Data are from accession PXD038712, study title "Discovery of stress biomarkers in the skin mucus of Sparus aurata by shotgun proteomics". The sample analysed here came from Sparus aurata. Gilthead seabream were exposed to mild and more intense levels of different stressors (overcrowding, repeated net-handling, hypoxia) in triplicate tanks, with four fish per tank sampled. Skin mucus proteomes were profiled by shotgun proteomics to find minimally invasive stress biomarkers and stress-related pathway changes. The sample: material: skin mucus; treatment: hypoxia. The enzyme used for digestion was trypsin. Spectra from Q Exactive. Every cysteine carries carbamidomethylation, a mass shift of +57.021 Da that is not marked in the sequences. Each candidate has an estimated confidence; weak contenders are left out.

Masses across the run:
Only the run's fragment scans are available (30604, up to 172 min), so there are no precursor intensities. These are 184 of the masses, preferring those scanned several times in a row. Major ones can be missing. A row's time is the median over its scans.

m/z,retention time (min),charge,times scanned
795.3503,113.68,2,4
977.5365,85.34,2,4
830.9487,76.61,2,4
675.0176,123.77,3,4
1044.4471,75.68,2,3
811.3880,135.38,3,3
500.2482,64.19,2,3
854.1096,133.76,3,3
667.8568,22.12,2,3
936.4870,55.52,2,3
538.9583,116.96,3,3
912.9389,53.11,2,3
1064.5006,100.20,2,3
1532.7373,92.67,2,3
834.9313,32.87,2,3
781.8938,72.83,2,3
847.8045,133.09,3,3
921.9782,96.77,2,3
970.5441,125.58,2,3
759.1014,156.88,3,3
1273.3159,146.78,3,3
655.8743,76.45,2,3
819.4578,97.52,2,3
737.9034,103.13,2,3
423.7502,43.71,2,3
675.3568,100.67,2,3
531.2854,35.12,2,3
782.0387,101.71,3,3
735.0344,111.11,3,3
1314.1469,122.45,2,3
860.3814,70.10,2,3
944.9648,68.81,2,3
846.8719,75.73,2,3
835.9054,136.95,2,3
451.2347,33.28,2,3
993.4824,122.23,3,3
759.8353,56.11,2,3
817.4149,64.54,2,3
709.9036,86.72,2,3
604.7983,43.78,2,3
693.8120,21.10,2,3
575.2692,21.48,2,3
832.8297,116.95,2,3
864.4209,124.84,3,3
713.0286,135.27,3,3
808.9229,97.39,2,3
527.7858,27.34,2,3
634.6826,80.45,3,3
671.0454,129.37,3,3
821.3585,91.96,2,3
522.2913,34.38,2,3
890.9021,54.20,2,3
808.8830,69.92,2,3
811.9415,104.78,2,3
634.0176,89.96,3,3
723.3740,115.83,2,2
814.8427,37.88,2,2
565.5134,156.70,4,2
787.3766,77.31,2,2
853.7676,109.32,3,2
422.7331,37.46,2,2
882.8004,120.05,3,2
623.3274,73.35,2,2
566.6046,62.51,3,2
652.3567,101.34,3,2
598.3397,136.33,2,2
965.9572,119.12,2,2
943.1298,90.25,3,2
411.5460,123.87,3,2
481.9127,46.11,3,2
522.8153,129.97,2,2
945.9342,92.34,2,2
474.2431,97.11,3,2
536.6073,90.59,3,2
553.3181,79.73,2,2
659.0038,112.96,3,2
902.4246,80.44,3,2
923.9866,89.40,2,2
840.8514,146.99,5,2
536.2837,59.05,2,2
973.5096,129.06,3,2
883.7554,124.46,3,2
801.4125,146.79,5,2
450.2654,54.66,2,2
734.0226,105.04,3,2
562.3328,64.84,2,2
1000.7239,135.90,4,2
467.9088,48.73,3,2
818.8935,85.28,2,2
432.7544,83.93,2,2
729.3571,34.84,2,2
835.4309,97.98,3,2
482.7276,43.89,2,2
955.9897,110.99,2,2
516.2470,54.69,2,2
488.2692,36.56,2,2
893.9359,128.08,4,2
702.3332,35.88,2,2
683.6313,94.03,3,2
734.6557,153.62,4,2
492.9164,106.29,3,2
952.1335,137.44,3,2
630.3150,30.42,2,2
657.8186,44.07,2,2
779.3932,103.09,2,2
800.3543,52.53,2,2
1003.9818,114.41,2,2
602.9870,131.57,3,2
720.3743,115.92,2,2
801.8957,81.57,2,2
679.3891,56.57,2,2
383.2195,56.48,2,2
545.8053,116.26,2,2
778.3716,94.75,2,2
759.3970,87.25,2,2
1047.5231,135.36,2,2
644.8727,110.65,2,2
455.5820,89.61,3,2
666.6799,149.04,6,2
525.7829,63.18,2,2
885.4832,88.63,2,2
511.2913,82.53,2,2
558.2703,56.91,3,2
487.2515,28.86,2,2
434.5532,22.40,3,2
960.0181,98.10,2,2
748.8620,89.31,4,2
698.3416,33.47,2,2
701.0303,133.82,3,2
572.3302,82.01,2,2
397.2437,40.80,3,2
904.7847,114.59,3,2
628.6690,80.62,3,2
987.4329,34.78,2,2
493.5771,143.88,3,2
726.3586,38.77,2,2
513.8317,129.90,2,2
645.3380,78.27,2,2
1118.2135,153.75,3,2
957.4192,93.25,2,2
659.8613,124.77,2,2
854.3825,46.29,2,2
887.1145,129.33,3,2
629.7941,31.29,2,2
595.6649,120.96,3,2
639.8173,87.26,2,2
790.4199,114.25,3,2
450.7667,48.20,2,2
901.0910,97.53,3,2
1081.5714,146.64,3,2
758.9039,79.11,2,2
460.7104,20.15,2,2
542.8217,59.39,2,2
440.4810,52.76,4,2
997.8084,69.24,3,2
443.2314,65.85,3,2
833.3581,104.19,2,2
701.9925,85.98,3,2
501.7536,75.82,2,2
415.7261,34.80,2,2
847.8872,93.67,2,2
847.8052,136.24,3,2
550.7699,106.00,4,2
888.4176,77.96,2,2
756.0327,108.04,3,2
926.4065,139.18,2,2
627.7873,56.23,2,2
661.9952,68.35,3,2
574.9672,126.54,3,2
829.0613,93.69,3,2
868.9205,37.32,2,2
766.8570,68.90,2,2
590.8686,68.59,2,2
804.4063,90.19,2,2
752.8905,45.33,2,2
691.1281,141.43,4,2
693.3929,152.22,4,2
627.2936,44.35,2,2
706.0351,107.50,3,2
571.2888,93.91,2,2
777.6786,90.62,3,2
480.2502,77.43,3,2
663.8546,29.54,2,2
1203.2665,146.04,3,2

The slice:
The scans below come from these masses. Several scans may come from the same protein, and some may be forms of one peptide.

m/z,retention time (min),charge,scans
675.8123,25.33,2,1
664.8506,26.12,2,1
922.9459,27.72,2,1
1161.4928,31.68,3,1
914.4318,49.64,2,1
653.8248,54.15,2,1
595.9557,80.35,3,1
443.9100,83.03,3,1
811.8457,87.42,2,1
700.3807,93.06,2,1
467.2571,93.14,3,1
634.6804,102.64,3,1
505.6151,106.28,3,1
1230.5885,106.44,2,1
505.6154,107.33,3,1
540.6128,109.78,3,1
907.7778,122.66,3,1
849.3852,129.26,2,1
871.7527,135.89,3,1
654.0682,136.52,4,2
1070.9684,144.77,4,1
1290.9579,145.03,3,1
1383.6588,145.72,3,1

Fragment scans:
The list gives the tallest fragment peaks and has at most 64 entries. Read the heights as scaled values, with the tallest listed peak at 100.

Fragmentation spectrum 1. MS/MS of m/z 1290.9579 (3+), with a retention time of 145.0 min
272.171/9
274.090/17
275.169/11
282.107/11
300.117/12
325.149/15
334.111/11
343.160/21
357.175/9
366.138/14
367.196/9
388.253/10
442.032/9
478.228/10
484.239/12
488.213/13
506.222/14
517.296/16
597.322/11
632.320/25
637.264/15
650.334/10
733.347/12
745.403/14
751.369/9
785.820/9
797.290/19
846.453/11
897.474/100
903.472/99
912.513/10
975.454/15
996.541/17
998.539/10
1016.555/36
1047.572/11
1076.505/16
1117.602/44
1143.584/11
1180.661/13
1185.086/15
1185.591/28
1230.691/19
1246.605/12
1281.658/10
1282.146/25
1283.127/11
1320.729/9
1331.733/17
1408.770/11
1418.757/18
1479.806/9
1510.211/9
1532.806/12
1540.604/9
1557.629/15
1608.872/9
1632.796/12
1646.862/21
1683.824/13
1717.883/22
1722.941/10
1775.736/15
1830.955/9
Ions assigned: 275.169 y_2; 282.107 int. PDS-18; 300.117 int. PDS; 325.149 b_3-18; 343.160 b_3; 388.253 y_3; 478.228 a_4; 484.239 int. PDSLA; 488.213 b_4-18; 506.222 b_4; 517.296 y_4; 597.322 int. PDSLAL; 632.320 y_5; 637.264 b_5; 745.403 y_6; 797.290 b_6; 846.453 y_7; 903.472 y_8; 998.539 y_9-18; 1016.555 y_9; 1117.602 y_10; 1230.691 y_11; 1331.733 y_12; 1418.757 y_13; 1532.806 y_14; 1540.604 b_13-17; 1557.629 b_13; 1646.862 y_15; 1717.883 y_16; 1830.955 y_17
Likeliest peptide: EVNYMCPLNSEGYPDSLALANNSTLTIGTIDEIQK
Probability: 99%
From: DNA damage-binding protein 1 (DDB1, A0A671TT62)

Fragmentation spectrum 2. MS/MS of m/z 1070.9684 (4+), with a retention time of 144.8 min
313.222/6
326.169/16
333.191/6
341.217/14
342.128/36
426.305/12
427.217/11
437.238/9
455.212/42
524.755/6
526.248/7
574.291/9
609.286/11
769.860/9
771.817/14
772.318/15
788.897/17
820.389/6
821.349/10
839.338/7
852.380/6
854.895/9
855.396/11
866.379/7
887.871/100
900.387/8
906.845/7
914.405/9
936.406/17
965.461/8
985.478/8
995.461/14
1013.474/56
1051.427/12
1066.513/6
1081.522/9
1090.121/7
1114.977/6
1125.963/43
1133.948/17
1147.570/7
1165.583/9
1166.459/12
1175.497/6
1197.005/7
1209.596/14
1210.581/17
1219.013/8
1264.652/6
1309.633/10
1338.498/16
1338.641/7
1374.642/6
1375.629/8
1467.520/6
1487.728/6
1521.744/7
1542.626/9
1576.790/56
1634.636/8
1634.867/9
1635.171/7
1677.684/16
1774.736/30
Ions assigned: no ion series assigned
Likeliest peptide: unidentified

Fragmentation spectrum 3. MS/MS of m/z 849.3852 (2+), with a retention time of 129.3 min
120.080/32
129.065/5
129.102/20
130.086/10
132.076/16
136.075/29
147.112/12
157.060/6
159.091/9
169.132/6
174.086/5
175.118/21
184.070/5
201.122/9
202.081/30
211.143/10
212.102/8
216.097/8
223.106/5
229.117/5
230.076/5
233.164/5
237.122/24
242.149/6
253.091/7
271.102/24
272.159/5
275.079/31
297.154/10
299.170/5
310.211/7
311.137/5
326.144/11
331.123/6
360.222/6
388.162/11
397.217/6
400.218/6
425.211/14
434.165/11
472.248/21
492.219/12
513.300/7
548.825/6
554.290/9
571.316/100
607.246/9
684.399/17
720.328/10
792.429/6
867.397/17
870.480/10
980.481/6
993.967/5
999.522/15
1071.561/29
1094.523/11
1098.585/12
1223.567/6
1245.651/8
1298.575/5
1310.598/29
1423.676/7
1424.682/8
Ions assigned: 120.080 Imm-F; 175.118 y_1; 275.079 b_2; 331.123 int. SEN; 388.162 b_3; 492.219 y_4; 607.246 y_5; 720.328 y_6; 867.397 y_7; 980.481 y_8; 1094.523 y_9; 1223.567 y_10; 1310.598 y_11; 1423.676 y_12; 1424.682 y_12 isotope
Likeliest peptide: NCISENLFIDMADR
Probability: 99%
From: Alpha-galactosidase (NAGA, A0A671WXG3)
Likely also present: NSSYFVEWIPNNVK, charge 2, m/z 848.92; its peaks: 147.112 y_1; 202.081 b_2; 360.222 y_3; 571.316 y_5; 684.399 y_6; 870.480 y_7; 999.522 y_8; 1098.585 y_9; 1245.651 y_10

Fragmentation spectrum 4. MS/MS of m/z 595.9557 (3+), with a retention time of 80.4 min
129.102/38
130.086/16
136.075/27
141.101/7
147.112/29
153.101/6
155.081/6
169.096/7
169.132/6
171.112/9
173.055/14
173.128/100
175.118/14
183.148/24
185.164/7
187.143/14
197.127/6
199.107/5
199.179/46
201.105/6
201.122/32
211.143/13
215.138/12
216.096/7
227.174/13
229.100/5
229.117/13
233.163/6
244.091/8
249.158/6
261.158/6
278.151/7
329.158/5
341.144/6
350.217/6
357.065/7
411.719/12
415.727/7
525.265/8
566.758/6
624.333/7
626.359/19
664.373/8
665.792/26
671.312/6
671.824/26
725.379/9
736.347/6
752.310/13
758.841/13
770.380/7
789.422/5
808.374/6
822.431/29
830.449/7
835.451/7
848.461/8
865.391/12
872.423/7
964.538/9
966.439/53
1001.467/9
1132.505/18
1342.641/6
Ions assigned: 129.102 y_1-18; 130.086 y_1-17; 147.112 y_1; 173.128 a_2; 201.122 b_2; 244.091 int. DGA; 278.151 y_2; 341.144 int. DGAP; 566.758 y_9^2; 671.824 y_11^2; 872.423 y_7; 1001.467 y_8; 1132.505 y_9; 1342.641 y_11
Likeliest peptide: SLDGAPIMENHETLMK
Probability: 90%
From: Erythrocyte membrane protein band 4.1 like 3 (EPB41L3, A0A671VS44)
Likely also present: IVHSLNTTVPTVSFSGK, charge 3, m/z 596.33; its peaks: 350.217 b_3; 525.265 y_5; 624.333 y_6; 664.373 b_6; 725.379 y_7; 822.431 y_8

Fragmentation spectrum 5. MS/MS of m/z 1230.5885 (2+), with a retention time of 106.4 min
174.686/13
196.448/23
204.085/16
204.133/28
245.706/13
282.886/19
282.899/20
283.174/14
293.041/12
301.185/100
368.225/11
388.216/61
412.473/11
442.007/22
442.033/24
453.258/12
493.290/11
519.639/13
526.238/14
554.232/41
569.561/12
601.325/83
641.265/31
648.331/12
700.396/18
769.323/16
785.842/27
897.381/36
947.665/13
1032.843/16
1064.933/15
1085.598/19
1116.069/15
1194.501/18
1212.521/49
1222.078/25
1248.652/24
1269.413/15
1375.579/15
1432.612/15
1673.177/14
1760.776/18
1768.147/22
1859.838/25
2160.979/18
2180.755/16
Ions assigned: 204.133 y_2; 283.174 y_3-18; 301.185 y_3; 388.216 y_4; 526.238 a_5; 554.232 b_5; 601.325 y_7; 641.265 b_6; 700.396 y_8; 769.323 b_7; 897.381 b_8; 1085.598 y_12; 1194.501 b_11-18; 1212.521 b_11; 1222.078 precursor-17^2; 1248.652 y_13; 1375.579 b_12; 1432.612 b_13; 1760.776 b_16; 1859.838 b_17
Likeliest peptide: [Gln->pyro-Glu]-QGTFHSQQSLDYGSQLVGGVSPGK
Probability: 99%
From: Succinate--CoA ligase [ADP/GDP-forming] subunit alpha, mitochondrial (SUCLG1, A0A671X1X7)

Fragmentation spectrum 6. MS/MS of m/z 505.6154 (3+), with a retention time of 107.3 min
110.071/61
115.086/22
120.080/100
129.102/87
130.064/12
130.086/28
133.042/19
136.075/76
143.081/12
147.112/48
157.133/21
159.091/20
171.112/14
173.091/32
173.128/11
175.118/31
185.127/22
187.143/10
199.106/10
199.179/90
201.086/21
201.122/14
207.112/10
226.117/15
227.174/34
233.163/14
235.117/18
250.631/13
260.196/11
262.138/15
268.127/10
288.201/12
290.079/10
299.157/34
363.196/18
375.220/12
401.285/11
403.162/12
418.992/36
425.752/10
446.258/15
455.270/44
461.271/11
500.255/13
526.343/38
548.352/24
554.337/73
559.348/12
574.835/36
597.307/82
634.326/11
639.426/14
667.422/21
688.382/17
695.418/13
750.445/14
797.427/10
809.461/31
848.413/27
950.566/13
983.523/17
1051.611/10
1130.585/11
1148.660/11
Ions assigned: 120.080 b_2-17^2; 129.102 y_1-18; 130.086 y_1-17; 133.042 Imm-C(cam); 147.112 y_1; 262.138 y_2; 375.220 y_3; 403.162 int. LCE; 446.258 y_4; 455.270 b_5; 526.343 a_6; 554.337 b_6; 639.426 a_7; 667.422 b_7; 688.382 y_6; 848.413 y_7
Likeliest peptide: RVAAGVLCELALDK
Probability: 90%
Likely also present: LLLADPQHFSVTVPHTSR, charge 4, m/z 505.28; its peaks: 175.118 y_1; 227.174 b_2; 363.196 y_3; 500.255 y_4; 597.307 y_5; 983.523 y_9; 1130.585 y_10

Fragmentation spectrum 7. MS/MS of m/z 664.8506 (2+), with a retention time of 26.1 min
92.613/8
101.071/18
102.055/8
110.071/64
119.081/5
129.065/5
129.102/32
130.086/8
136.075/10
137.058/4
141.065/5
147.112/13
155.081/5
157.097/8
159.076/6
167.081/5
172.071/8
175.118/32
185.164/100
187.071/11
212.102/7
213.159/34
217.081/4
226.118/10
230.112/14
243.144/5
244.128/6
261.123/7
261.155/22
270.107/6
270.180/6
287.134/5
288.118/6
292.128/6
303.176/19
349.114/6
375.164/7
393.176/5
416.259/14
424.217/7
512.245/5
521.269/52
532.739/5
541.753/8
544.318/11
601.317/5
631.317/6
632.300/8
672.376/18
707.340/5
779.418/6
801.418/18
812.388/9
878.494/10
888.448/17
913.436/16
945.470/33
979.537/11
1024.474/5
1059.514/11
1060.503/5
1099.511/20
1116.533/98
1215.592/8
Ions assigned: 101.071 Imm-Q; 102.055 Imm-E; 129.102 int. VG-28; 157.097 int. VG; 172.071 int. GN; 175.118 y_1; 185.164 a_2; 213.159 b_2; 217.081 int. SE; 270.180 b_3; 303.176 y_2; 416.259 y_3; 424.217 b_5-17; 544.318 y_4; 672.376 y_5; 801.418 y_6; 888.448 y_7; 913.436 b_9; 945.470 y_8; 1059.514 y_9; 1099.511 y_10-17; 1116.533 y_10; 1215.592 y_11
Likeliest peptide: IVGNGSEQQLQR
Probability: 99%
From: Rab GTPase-activating protein 1 (RABGAP1, A0A671XC48)

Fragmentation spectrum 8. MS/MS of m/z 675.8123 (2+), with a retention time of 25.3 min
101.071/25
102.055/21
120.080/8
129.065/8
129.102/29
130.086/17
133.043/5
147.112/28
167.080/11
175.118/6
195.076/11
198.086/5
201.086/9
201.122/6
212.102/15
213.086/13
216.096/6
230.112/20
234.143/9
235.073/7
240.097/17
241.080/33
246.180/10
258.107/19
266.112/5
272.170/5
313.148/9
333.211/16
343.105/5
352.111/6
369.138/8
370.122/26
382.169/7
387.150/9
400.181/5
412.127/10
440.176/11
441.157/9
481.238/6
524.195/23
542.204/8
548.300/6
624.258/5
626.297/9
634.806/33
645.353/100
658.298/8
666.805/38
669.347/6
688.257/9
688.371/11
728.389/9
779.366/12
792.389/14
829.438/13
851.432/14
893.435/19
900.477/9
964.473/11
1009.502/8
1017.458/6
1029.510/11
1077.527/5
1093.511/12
Ions assigned: 101.071 a_1; 102.055 Imm-E; 129.102 y_1-18; 130.086 y_1-17; 147.112 y_1; 198.086 int. SQ-18; 201.086 int. EA; 216.096 int. SQ; 230.112 a_2; 240.097 b_2-18; 241.080 b_2-17; 246.180 y_2; 258.107 b_2; 313.148 int. PSQ; 333.211 y_3; 369.138 b_3-18; 370.122 b_3-17; 387.150 b_3; 400.181 int. PSQS; 440.176 b_4-18; 441.157 b_4-17; 542.204 b_5-17; 548.300 y_5; 645.353 y_6; 666.805 precursor-18^2; 688.257 b_6-18; 728.389 y_7-64; 792.389 y_7; 829.438 y_8-64; 893.435 y_8; 900.477 y_9-64; 964.473 y_9; 1029.510 y_10-64; 1093.511 y_10
Likeliest peptide: QEEATM[Oxidation]PSQSVK
Probability: 99%
From: EH domain-containing protein 1 (EHD1, A0A671WGY5)

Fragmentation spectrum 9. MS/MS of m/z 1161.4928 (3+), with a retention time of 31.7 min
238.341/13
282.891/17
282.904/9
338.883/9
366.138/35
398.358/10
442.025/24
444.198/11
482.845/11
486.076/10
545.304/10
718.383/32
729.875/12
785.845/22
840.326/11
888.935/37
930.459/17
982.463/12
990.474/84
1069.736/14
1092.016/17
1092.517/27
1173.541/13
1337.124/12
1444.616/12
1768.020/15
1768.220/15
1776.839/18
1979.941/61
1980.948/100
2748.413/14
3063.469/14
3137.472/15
Ions assigned: no ion series assigned
Likeliest peptide: unknown

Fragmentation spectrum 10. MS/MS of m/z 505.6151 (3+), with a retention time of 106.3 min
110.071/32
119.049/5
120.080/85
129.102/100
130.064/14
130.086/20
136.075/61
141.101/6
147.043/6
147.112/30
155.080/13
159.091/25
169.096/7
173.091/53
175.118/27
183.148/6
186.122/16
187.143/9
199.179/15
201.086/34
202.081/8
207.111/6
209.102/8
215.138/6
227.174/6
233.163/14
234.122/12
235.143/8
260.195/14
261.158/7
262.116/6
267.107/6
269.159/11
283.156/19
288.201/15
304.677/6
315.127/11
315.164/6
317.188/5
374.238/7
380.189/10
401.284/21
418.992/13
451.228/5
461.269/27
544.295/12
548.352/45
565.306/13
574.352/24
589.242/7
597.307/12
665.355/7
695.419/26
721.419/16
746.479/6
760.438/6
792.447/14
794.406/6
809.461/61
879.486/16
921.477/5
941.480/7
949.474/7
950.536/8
Ions assigned: 110.071 Imm-H; 120.080 Imm-F; 129.102 y_1-18; 130.086 y_1-17; 141.101 b_3-18^2; 147.112 y_1; 169.096 b_2-17; 186.122 b_2; 260.195 y_2; 283.156 b_5^2; 315.164 int. LSN; 374.238 y_3; 380.189 int. LEH; 451.228 int. LEHA; 461.269 y_4; 544.295 y_10^2; 565.306 b_5; 574.352 y_5; 665.355 y_12^2; 721.419 y_6; 794.406 b_8; 879.486 y_8; 941.480 b_9
Likeliest peptide: GKLEHASAFLSNLK
Probability: 99%
From: Cystathionine gamma-lyase (CTH, A0A671Z3I2)

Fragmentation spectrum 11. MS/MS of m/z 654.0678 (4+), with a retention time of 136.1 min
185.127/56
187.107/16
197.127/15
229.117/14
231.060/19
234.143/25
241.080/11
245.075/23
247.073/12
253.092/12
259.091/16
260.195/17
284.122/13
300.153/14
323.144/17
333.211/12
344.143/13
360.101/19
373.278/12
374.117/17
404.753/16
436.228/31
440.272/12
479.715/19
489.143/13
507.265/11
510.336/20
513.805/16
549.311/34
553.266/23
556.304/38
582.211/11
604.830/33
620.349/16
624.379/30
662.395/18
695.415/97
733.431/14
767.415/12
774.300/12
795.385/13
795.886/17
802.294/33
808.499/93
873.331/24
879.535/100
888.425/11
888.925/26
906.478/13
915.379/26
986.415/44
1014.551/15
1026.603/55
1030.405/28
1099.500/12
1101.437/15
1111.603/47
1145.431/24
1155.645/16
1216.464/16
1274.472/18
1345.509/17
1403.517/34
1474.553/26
Ions assigned: 185.127 b_2; 260.195 y_2; 300.153 b_3; 323.144 int. ANH; 344.143 int. LDD; 360.101 int. DDE; 373.278 y_3; 374.117 int. DEE; 404.753 y_7^2; 436.228 int. LANH; 440.272 y_8^2; 489.143 int. DDEE; 510.336 y_4; 513.805 y_9^2; 624.379 y_5; 695.415 y_6; 808.499 y_7; 879.535 y_8; 986.415 b_9; 1026.603 y_9; 1099.500 b_10; 1155.645 y_10
Likeliest peptide: LADVDHDGYLDDEEFALANHLIK
Probability: 99%
From: EH domain-containing protein 1 (EHD1, A0A671WGY5)

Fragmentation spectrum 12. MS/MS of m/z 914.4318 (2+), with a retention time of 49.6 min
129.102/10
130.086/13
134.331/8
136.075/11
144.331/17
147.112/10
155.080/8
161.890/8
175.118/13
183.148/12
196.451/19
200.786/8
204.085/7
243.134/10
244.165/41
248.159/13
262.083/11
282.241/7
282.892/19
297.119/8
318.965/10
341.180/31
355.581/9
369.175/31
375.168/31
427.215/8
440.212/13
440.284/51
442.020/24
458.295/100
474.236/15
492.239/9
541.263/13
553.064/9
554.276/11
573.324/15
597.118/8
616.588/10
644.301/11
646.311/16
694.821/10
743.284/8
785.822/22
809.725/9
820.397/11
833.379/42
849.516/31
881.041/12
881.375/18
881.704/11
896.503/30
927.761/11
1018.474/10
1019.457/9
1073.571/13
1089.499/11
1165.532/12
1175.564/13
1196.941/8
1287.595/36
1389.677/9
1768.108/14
Ions assigned: 129.102 y_1-18; 130.086 y_1-17; 147.112 y_1; 248.159 y_2; 341.180 a_4; 369.175 b_4; 440.212 b_5; 541.263 b_6; 644.301 y_12^2; 694.821 y_13^2; 833.379 y_7; 1089.499 y_10; 1287.595 y_12
Likeliest peptide: [Gln->pyro-Glu]-QTGVATPTAGQPQCEATK
Probability: 90%
From: Rho guanine nucleotide exchange factor (GEF) 16 (ARHGEF16, A0A671TJD4)

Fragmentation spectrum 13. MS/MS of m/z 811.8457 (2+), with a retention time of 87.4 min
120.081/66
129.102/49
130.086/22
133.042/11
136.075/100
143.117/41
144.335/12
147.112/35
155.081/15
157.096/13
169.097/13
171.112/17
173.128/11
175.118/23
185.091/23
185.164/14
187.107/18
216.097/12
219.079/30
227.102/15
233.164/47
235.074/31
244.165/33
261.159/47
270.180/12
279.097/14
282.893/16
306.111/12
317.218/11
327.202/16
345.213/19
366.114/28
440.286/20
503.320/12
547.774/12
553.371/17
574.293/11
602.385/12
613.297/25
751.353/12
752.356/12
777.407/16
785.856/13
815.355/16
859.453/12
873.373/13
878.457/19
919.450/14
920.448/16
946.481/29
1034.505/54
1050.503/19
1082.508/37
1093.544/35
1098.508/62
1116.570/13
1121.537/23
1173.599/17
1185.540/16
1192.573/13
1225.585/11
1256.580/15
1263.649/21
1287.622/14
Ions assigned: no ion series assigned
Likeliest peptide: unidentified

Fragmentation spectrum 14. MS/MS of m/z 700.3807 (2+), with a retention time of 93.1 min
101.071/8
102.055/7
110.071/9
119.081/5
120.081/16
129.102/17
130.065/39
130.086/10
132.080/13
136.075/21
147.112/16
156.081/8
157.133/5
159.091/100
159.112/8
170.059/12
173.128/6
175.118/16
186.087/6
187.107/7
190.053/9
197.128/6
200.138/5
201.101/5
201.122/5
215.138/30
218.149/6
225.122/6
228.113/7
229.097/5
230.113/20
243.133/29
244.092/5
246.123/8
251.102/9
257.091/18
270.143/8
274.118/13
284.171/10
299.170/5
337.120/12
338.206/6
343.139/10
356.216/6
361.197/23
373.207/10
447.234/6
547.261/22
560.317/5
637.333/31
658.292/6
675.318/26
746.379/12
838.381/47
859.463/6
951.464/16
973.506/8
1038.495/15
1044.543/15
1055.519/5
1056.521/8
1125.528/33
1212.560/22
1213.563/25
Ions assigned: 102.055 a_1; 110.071 Imm-H; 129.102 y_1-18; 130.086 y_1-17; 136.075 Imm-Y; 147.112 y_1; 215.138 a_2; 225.122 b_2-18; 243.133 b_2; 284.171 y_2; 299.170 int. IAN; 338.206 b_3-18; 356.216 b_3; 447.234 y_3; 560.317 y_4; 746.379 y_6; 859.463 y_7; 973.506 y_8; 1044.543 y_9
Likeliest peptide: ELIANLGEIYHK
Probability: 99%
From: EH domain-containing protein 1 (EHD1, A0A671WGY5)
Likely also present: WSSSLYQGEWR, charge 2, m/z 699.83; its peaks: 175.118 y_1; 274.118 b_2; 361.197 y_2; 547.261 y_4; 675.318 y_5; 838.381 y_6; 951.464 y_7; 1038.495 y_8; 1125.528 y_9; 1212.560 y_10

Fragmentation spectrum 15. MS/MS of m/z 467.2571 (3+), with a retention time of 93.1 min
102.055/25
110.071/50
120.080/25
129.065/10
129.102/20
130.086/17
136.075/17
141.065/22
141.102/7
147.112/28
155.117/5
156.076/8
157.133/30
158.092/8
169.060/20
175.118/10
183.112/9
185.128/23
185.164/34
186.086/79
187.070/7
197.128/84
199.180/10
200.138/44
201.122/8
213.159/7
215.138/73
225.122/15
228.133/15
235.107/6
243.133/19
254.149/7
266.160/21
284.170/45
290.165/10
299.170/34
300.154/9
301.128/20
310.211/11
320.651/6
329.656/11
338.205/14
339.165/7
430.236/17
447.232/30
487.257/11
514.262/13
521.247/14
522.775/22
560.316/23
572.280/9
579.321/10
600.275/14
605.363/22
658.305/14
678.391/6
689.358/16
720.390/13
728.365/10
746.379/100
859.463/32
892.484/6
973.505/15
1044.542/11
The same neutral mass as scan 14, in a different charge state and at about the same time. Recurring here: that scan's y_1, y_2, y_3, y_4, y_6, y_7, y_8 and y_9.
Ions assigned: 102.055 a_1; 110.071 Imm-H; 129.102 y_1-18; 130.086 y_1-17; 136.075 Imm-Y; 147.112 y_1; 157.133 int. IA-28; 158.092 int. AN-28; 169.060 int. GE-18; 185.128 int. IA; 186.086 int. AN; 187.070 int. GE; 200.138 int. NL-28; 215.138 a_2; 225.122 b_2-18; 228.133 int. NL; 243.133 b_2; 266.160 y_2-18; 284.170 y_2; 299.170 int. IAN; 300.154 int. LGE; 301.128 int. YH; 338.205 b_3-18; 430.236 y_7^2; 447.232 y_3; 487.257 y_8^2; 514.262 y_9-17^2; 522.775 y_9^2; 560.316 y_4; 579.321 y_10^2; 689.358 y_5; 728.365 y_6-18; 746.379 y_6; 859.463 y_7; 973.505 y_8; 1044.542 y_9
Likeliest peptide: ELIANLGEIYHK
Probability: 99%
From: EH domain-containing protein 1 (EHD1, A0A671WGY5)

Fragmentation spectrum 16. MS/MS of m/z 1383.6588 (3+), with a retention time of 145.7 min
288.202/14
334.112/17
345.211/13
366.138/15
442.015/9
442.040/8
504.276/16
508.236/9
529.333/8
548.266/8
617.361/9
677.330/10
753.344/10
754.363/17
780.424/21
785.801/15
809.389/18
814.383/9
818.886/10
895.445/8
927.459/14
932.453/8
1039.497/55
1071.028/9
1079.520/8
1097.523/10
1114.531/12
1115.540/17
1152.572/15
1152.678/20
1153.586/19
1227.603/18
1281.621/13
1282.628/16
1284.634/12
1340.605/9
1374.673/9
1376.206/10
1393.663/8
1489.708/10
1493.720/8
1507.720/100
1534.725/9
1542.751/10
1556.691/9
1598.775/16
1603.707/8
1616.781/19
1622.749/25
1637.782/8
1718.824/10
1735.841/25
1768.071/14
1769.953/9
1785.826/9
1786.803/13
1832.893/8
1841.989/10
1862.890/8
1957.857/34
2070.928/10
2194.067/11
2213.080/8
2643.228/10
Ions assigned: 288.202 y_2; 504.276 y_4; 508.236 b_9^2; 617.361 y_5; 677.330 b_13-18^2; 754.363 y_13^2; 780.424 y_6; 809.389 b_15-18^2; 895.445 y_7; 1039.497 y_9; 1114.531 b_10; 1152.572 y_10; 1227.603 b_11; 1281.621 y_11; 1282.628 y_11 isotope; 1284.634 b_12; 1393.663 y_12-17; 1489.708 y_13-18; 1507.720 y_13; 1534.725 b_14; 1622.749 y_14; 1785.826 y_15; 1862.890 b_17; 1957.857 y_17; 2070.928 y_18
Likeliest peptide: LPCSFATHTVLGSYTVQSELGDYDPEELGSDYISELR
Probability: 90%
From: Erythrocyte membrane protein band 4.1 like 3 (EPB41L3, A0A671VS44)

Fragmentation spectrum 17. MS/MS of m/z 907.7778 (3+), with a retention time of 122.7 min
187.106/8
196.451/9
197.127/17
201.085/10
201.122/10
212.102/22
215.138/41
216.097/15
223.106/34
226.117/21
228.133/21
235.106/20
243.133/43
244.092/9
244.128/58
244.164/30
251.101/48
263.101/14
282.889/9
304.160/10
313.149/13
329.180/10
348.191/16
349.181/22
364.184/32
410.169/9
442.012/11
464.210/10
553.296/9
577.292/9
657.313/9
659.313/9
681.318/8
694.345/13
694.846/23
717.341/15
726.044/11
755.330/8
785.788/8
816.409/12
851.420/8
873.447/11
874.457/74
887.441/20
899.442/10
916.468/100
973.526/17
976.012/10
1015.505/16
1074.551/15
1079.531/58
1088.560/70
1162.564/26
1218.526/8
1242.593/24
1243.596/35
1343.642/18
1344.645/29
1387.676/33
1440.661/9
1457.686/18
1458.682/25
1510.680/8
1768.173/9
Ions assigned: 223.106 a_2; 244.164 y_2; 251.101 b_2; 313.149 int. PNT; 364.184 b_3; 694.345 y_12^2; 717.341 y_6; 816.409 y_7; 887.441 y_8; 1015.505 y_9; 1162.564 y_10; 1387.676 y_12
Likeliest peptide: SYIITGSWNPNTPQFQAVNEETPK
Probability: 90%
From: Rab GTPase-activating protein 1 (RABGAP1, A0A671XC48)
Likely also present: ELLNTYYPIEIDSSR, charge 2, m/z 906.96; its peaks: 243.133 b_2; 349.181 y_3; 464.210 y_4; 577.292 y_5; 916.468 y_8; 1079.531 y_9; 1242.593 y_10; 1343.642 y_11; 1457.686 y_12

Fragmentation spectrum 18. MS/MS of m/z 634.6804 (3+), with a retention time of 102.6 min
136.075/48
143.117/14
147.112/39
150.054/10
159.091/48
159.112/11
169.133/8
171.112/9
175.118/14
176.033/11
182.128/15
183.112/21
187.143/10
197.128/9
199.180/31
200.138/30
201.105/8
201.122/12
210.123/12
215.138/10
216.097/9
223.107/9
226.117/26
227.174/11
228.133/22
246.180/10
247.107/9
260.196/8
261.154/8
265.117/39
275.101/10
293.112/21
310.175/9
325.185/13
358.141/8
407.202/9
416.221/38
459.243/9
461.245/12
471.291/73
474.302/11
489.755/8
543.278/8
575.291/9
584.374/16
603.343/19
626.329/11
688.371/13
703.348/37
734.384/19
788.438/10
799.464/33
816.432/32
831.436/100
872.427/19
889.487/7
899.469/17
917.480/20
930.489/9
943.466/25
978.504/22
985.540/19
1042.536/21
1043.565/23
Ions assigned: 136.075 Imm-Y; 147.112 y_1; 159.091 Imm-W; 223.107 a_2; 246.180 y_2; 325.185 int. PQV; 407.202 b_3; 459.243 b_8^2; 471.291 y_4; 543.278 b_9-18^2; 575.291 b_5; 584.374 y_5; 703.348 b_6; 788.438 a_7; 799.464 y_7; 816.432 b_7; 889.487 a_8; 899.469 b_8-18; 917.480 b_8; 985.540 y_8
Likeliest peptide: SYRPAQLTWSQLPQVK
Probability: 99%
From: Rho guanine nucleotide exchange factor (GEF) 16 (ARHGEF16, A0A671TJD4)

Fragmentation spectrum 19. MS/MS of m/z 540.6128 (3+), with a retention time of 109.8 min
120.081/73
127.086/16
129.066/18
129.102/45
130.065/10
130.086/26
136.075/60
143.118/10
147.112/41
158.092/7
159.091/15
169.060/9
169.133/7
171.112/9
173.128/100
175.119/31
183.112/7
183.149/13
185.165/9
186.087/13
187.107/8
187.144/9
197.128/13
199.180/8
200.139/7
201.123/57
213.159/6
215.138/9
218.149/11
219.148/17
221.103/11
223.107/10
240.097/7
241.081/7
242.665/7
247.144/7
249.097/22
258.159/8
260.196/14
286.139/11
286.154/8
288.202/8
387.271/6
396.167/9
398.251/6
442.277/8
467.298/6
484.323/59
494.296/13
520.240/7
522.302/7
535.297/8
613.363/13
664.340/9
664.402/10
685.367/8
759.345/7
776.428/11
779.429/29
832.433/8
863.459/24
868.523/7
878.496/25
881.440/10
Ions assigned: 136.075 Imm-Y; 158.092 a_2; 169.060 b_2-17; 175.119 y_1; 186.087 b_2; 242.665 y_4^2; 288.202 y_2; 387.271 y_3; 467.298 y_4-17; 484.323 y_4; 613.363 y_5; 776.428 y_6; 863.459 y_7
Likeliest peptide: GQEDTILSYEPVIR
Probability: 99%
From: Discs large MAGUK scaffold protein 3 (DLG3, A0A671UMS3)
Likely also present: SLVDAVYALK, charge 2, m/z 539.81; its peaks: 147.112 y_1; 201.123 b_2; 260.196 y_2; 494.296 y_4; 664.402 y_6; 779.429 y_7; 878.496 y_8

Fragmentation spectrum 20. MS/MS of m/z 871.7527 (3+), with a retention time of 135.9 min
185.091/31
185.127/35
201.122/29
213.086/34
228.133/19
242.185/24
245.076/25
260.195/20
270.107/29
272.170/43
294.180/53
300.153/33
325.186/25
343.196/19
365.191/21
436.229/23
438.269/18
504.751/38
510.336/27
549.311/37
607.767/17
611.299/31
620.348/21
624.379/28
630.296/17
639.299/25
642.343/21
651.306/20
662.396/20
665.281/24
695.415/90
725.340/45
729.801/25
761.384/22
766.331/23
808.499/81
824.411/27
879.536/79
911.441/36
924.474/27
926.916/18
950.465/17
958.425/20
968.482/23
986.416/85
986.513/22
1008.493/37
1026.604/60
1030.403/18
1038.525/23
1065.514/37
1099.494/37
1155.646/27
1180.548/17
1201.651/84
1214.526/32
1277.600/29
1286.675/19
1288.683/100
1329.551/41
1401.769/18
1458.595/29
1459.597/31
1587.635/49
The same neutral mass as scan 11, in a different charge state and at about the same time. Shared peaks include scan 11's y_2, y_4, y_5, y_6, y_7, y_8, y_9 and y_10.
Ions assigned: 185.127 b_2; 242.185 y_2-18; 245.076 int. DE; 260.195 y_2; 300.153 b_3; 365.191 int. NHL; 436.229 int. LANH; 510.336 y_4; 607.767 b_11^2; 624.379 y_5; 651.306 b_6; 665.281 b_12^2; 695.415 y_6; 729.801 b_13^2; 766.331 b_7; 808.499 y_7; 879.536 y_8; 958.425 a_9; 986.416 b_9; 1026.604 y_9; 1099.494 b_10; 1155.646 y_10; 1214.526 b_11; 1329.551 b_12; 1458.595 b_13; 1459.597 b_13 isotope; 1587.635 b_14
Likeliest peptide: LADVDHDGYLDDEEFALANHLIK
Probability: 99%
From: EH domain-containing protein 1 (EHD1, A0A671WGY5)

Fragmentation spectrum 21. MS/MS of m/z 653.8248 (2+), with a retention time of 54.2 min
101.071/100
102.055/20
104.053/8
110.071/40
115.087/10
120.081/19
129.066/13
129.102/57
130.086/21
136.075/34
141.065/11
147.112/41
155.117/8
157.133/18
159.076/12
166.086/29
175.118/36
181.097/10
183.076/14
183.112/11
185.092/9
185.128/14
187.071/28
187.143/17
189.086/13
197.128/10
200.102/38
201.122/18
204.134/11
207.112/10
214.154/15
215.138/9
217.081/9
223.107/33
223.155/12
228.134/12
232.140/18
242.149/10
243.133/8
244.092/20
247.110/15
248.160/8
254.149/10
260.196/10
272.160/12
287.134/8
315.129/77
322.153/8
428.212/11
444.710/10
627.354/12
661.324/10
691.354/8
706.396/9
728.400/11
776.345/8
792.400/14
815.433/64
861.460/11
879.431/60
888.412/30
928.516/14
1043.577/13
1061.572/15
Ions assigned: 101.071 Imm-Q; 104.053 Imm-M; 159.076 a_2; 175.118 y_1; 187.071 b_2; 287.134 a_3; 315.129 b_3; 322.153 y_2; 428.212 b_4; 627.354 y_5-64; 691.354 y_5; 728.400 y_6-64; 792.400 y_6; 815.433 y_7-64; 879.431 y_7; 928.516 y_8-64
Likeliest peptide: ADQISTQQLM[Oxidation]R
Probability: 99%
From: EH domain-containing protein 1 (EHD1, A0A671WGY5)

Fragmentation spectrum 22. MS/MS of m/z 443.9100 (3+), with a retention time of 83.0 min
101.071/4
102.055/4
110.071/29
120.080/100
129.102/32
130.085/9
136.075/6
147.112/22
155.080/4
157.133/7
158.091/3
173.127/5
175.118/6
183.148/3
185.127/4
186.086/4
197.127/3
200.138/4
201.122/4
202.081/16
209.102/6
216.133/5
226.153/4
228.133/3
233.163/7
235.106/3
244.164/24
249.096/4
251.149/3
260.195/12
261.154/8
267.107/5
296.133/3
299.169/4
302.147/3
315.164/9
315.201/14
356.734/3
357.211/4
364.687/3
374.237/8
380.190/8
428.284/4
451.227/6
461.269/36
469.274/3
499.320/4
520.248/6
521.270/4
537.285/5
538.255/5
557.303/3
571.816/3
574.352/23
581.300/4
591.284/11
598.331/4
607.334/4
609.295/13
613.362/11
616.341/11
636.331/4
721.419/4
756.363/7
Compared with scan 10, the neutral mass is about 185.12 Da lighter. Shared peaks include scan 10's y_1, y_2, y_3, y_4, y_5 and y_6. Moved by the same mass: scan 10's b_5 to 380.190 (b_3 here), b_8 to 609.295 (b_6 here), b_9 to 756.363 (b_7 here).
Ions assigned: 102.055 Imm-E; 110.071 Imm-H; 120.080 Imm-F; 129.102 y_1-18; 130.085 y_1-17; 147.112 y_1; 173.127 int. LS-28; 200.138 int. NL-28; 201.122 int. LS; 202.081 int. SN; 209.102 int. HA; 228.133 int. NL; 249.096 int. EH-18; 260.195 y_2; 267.107 int. EH; 296.133 int. HAS; 315.164 int. LSN; 357.211 y_3-17; 374.237 y_3; 380.190 b_3; 451.227 b_4; 461.269 y_4; 520.248 b_5-18; 538.255 b_5; 574.352 y_5; 581.300 a_6; 591.284 b_6-18; 609.295 b_6; 721.419 y_6; 756.363 b_7
Likeliest peptide: LEHASAFLSNLK
Probability: 99%
From: Cystathionine gamma-lyase (CTH, A0A671Z3I2)

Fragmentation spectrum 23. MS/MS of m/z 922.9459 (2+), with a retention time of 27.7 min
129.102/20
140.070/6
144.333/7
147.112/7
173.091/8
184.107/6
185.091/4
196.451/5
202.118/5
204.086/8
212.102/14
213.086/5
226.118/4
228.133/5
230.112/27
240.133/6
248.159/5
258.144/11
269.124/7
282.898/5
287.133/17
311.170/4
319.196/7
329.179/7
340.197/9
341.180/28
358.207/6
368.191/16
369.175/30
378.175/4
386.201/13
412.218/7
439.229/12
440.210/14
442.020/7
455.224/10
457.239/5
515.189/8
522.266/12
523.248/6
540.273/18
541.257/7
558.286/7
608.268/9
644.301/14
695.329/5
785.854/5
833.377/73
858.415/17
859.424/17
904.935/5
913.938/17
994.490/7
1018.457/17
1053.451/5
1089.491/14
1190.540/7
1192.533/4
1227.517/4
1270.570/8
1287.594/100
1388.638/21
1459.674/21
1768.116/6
Compared with scan 12, the neutral mass is about 17.03 Da heavier. Recurring here: that scan's y_1, y_2, y_7, y_10, y_12 and y_12^2. Shifted by that mass: scan 12's b_4 to 386.201, b_5 to 457.239, b_6 to 558.286.
Ions assigned: 129.102 y_1-18; 147.112 y_1; 173.091 int. AT; 202.118 a_2; 212.102 b_2-18; 213.086 b_2-17; 226.118 int. QP; 228.133 int. GVA; 230.112 b_2; 240.133 int. TGV-18; 248.159 y_2; 258.144 int. TGV; 269.124 b_3-18; 287.133 b_3; 319.196 y_3; 329.179 int. TGVA; 358.207 a_4; 368.191 b_4-18; 369.175 b_4-17; 386.201 b_4; 439.229 b_5-18; 440.210 b_5-17; 455.224 int. PTAGQ; 457.239 b_5; 515.189 int. PQCE; 540.273 b_6-18; 541.257 b_6-17; 558.286 b_6; 608.268 y_5; 644.301 y_12^2; 833.377 y_7; 913.938 precursor-18^2; 994.490 b_11-18; 1018.457 y_9; 1089.491 y_10; 1190.540 y_11; 1270.570 y_12-17; 1287.594 y_12; 1388.638 y_13; 1459.674 y_14
Likeliest peptide: QTGVATPTAGQPQCEATK
Probability: 99%
From: Rho guanine nucleotide exchange factor (GEF) 16 (ARHGEF16, A0A671TJD4)

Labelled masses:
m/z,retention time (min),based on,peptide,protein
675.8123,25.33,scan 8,QEEATM[Oxidation]PSQSVK,EHD1
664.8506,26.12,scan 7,IVGNGSEQQLQR,RABGAP1
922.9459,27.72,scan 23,QTGVATPTAGQPQCEATK,ARHGEF16
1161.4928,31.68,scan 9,unlabelled,-
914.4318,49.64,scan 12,[Gln->pyro-Glu]-QTGVATPTAGQPQCEATK,ARHGEF16
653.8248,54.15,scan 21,ADQISTQQLM[Oxidation]R,EHD1
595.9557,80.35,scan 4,SLDGAPIMENHETLMK,EPB41L3
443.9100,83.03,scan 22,LEHASAFLSNLK,CTH
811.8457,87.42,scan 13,unlabelled,-
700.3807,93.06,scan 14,ELIANLGEIYHK,EHD1
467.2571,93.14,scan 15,ELIANLGEIYHK,EHD1
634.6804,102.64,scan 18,SYRPAQLTWSQLPQVK,ARHGEF16
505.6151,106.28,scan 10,GKLEHASAFLSNLK,CTH
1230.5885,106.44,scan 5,[Gln->pyro-Glu]-QGTFHSQQSLDYGSQLVGGVSPGK,SUCLG1
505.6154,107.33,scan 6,RVAAGVLCELALDK,-
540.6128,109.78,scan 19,GQEDTILSYEPVIR,DLG3
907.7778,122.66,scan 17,SYIITGSWNPNTPQFQAVNEETPK,RABGAP1
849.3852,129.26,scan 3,NCISENLFIDMADR,NAGA
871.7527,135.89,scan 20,LADVDHDGYLDDEEFALANHLIK,EHD1
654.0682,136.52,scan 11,LADVDHDGYLDDEEFALANHLIK,EHD1
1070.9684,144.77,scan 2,unlabelled,-
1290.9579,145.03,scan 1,EVNYMCPLNSEGYPDSLALANNSTLTIGTIDEIQK,DDB1
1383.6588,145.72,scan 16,LPCSFATHTVLGSYTVQSELGDYDPEELGSDYISELR,EPB41L3

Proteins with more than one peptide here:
- Scans 4 and 16: 2 peptides of Erythrocyte membrane protein band 4.1 like 3 (EPB41L3, A0A671VS44). These scans cover residues 109-145 and 349-364 of its 1243 residues.
- Scans 7 and 17: 2 peptides of Rab GTPase-activating protein 1 (RABGAP1, A0A671XC48). These scans cover residues 52-63 and 379-402 of its 1094 residues.
- Scans 8, 11, 14, 15, 20 and 21: 4 peptides of EH domain-containing protein 1 (EHD1, A0A671WGY5). These scans cover residues 216-226, 325-336, 394-405 and 482-504 of its 532 residues.
- Scans 10 and 22: 2 peptides of Cystathionine gamma-lyase (CTH, A0A671Z3I2). These scans cover residues 327-340 of its 461 residues.
- Scans 12, 18 and 23: 2 peptides of Rho guanine nucleotide exchange factor (GEF) 16 (ARHGEF16, A0A671TJD4). These scans cover residues 248-263 and 611-628 of its 699 residues.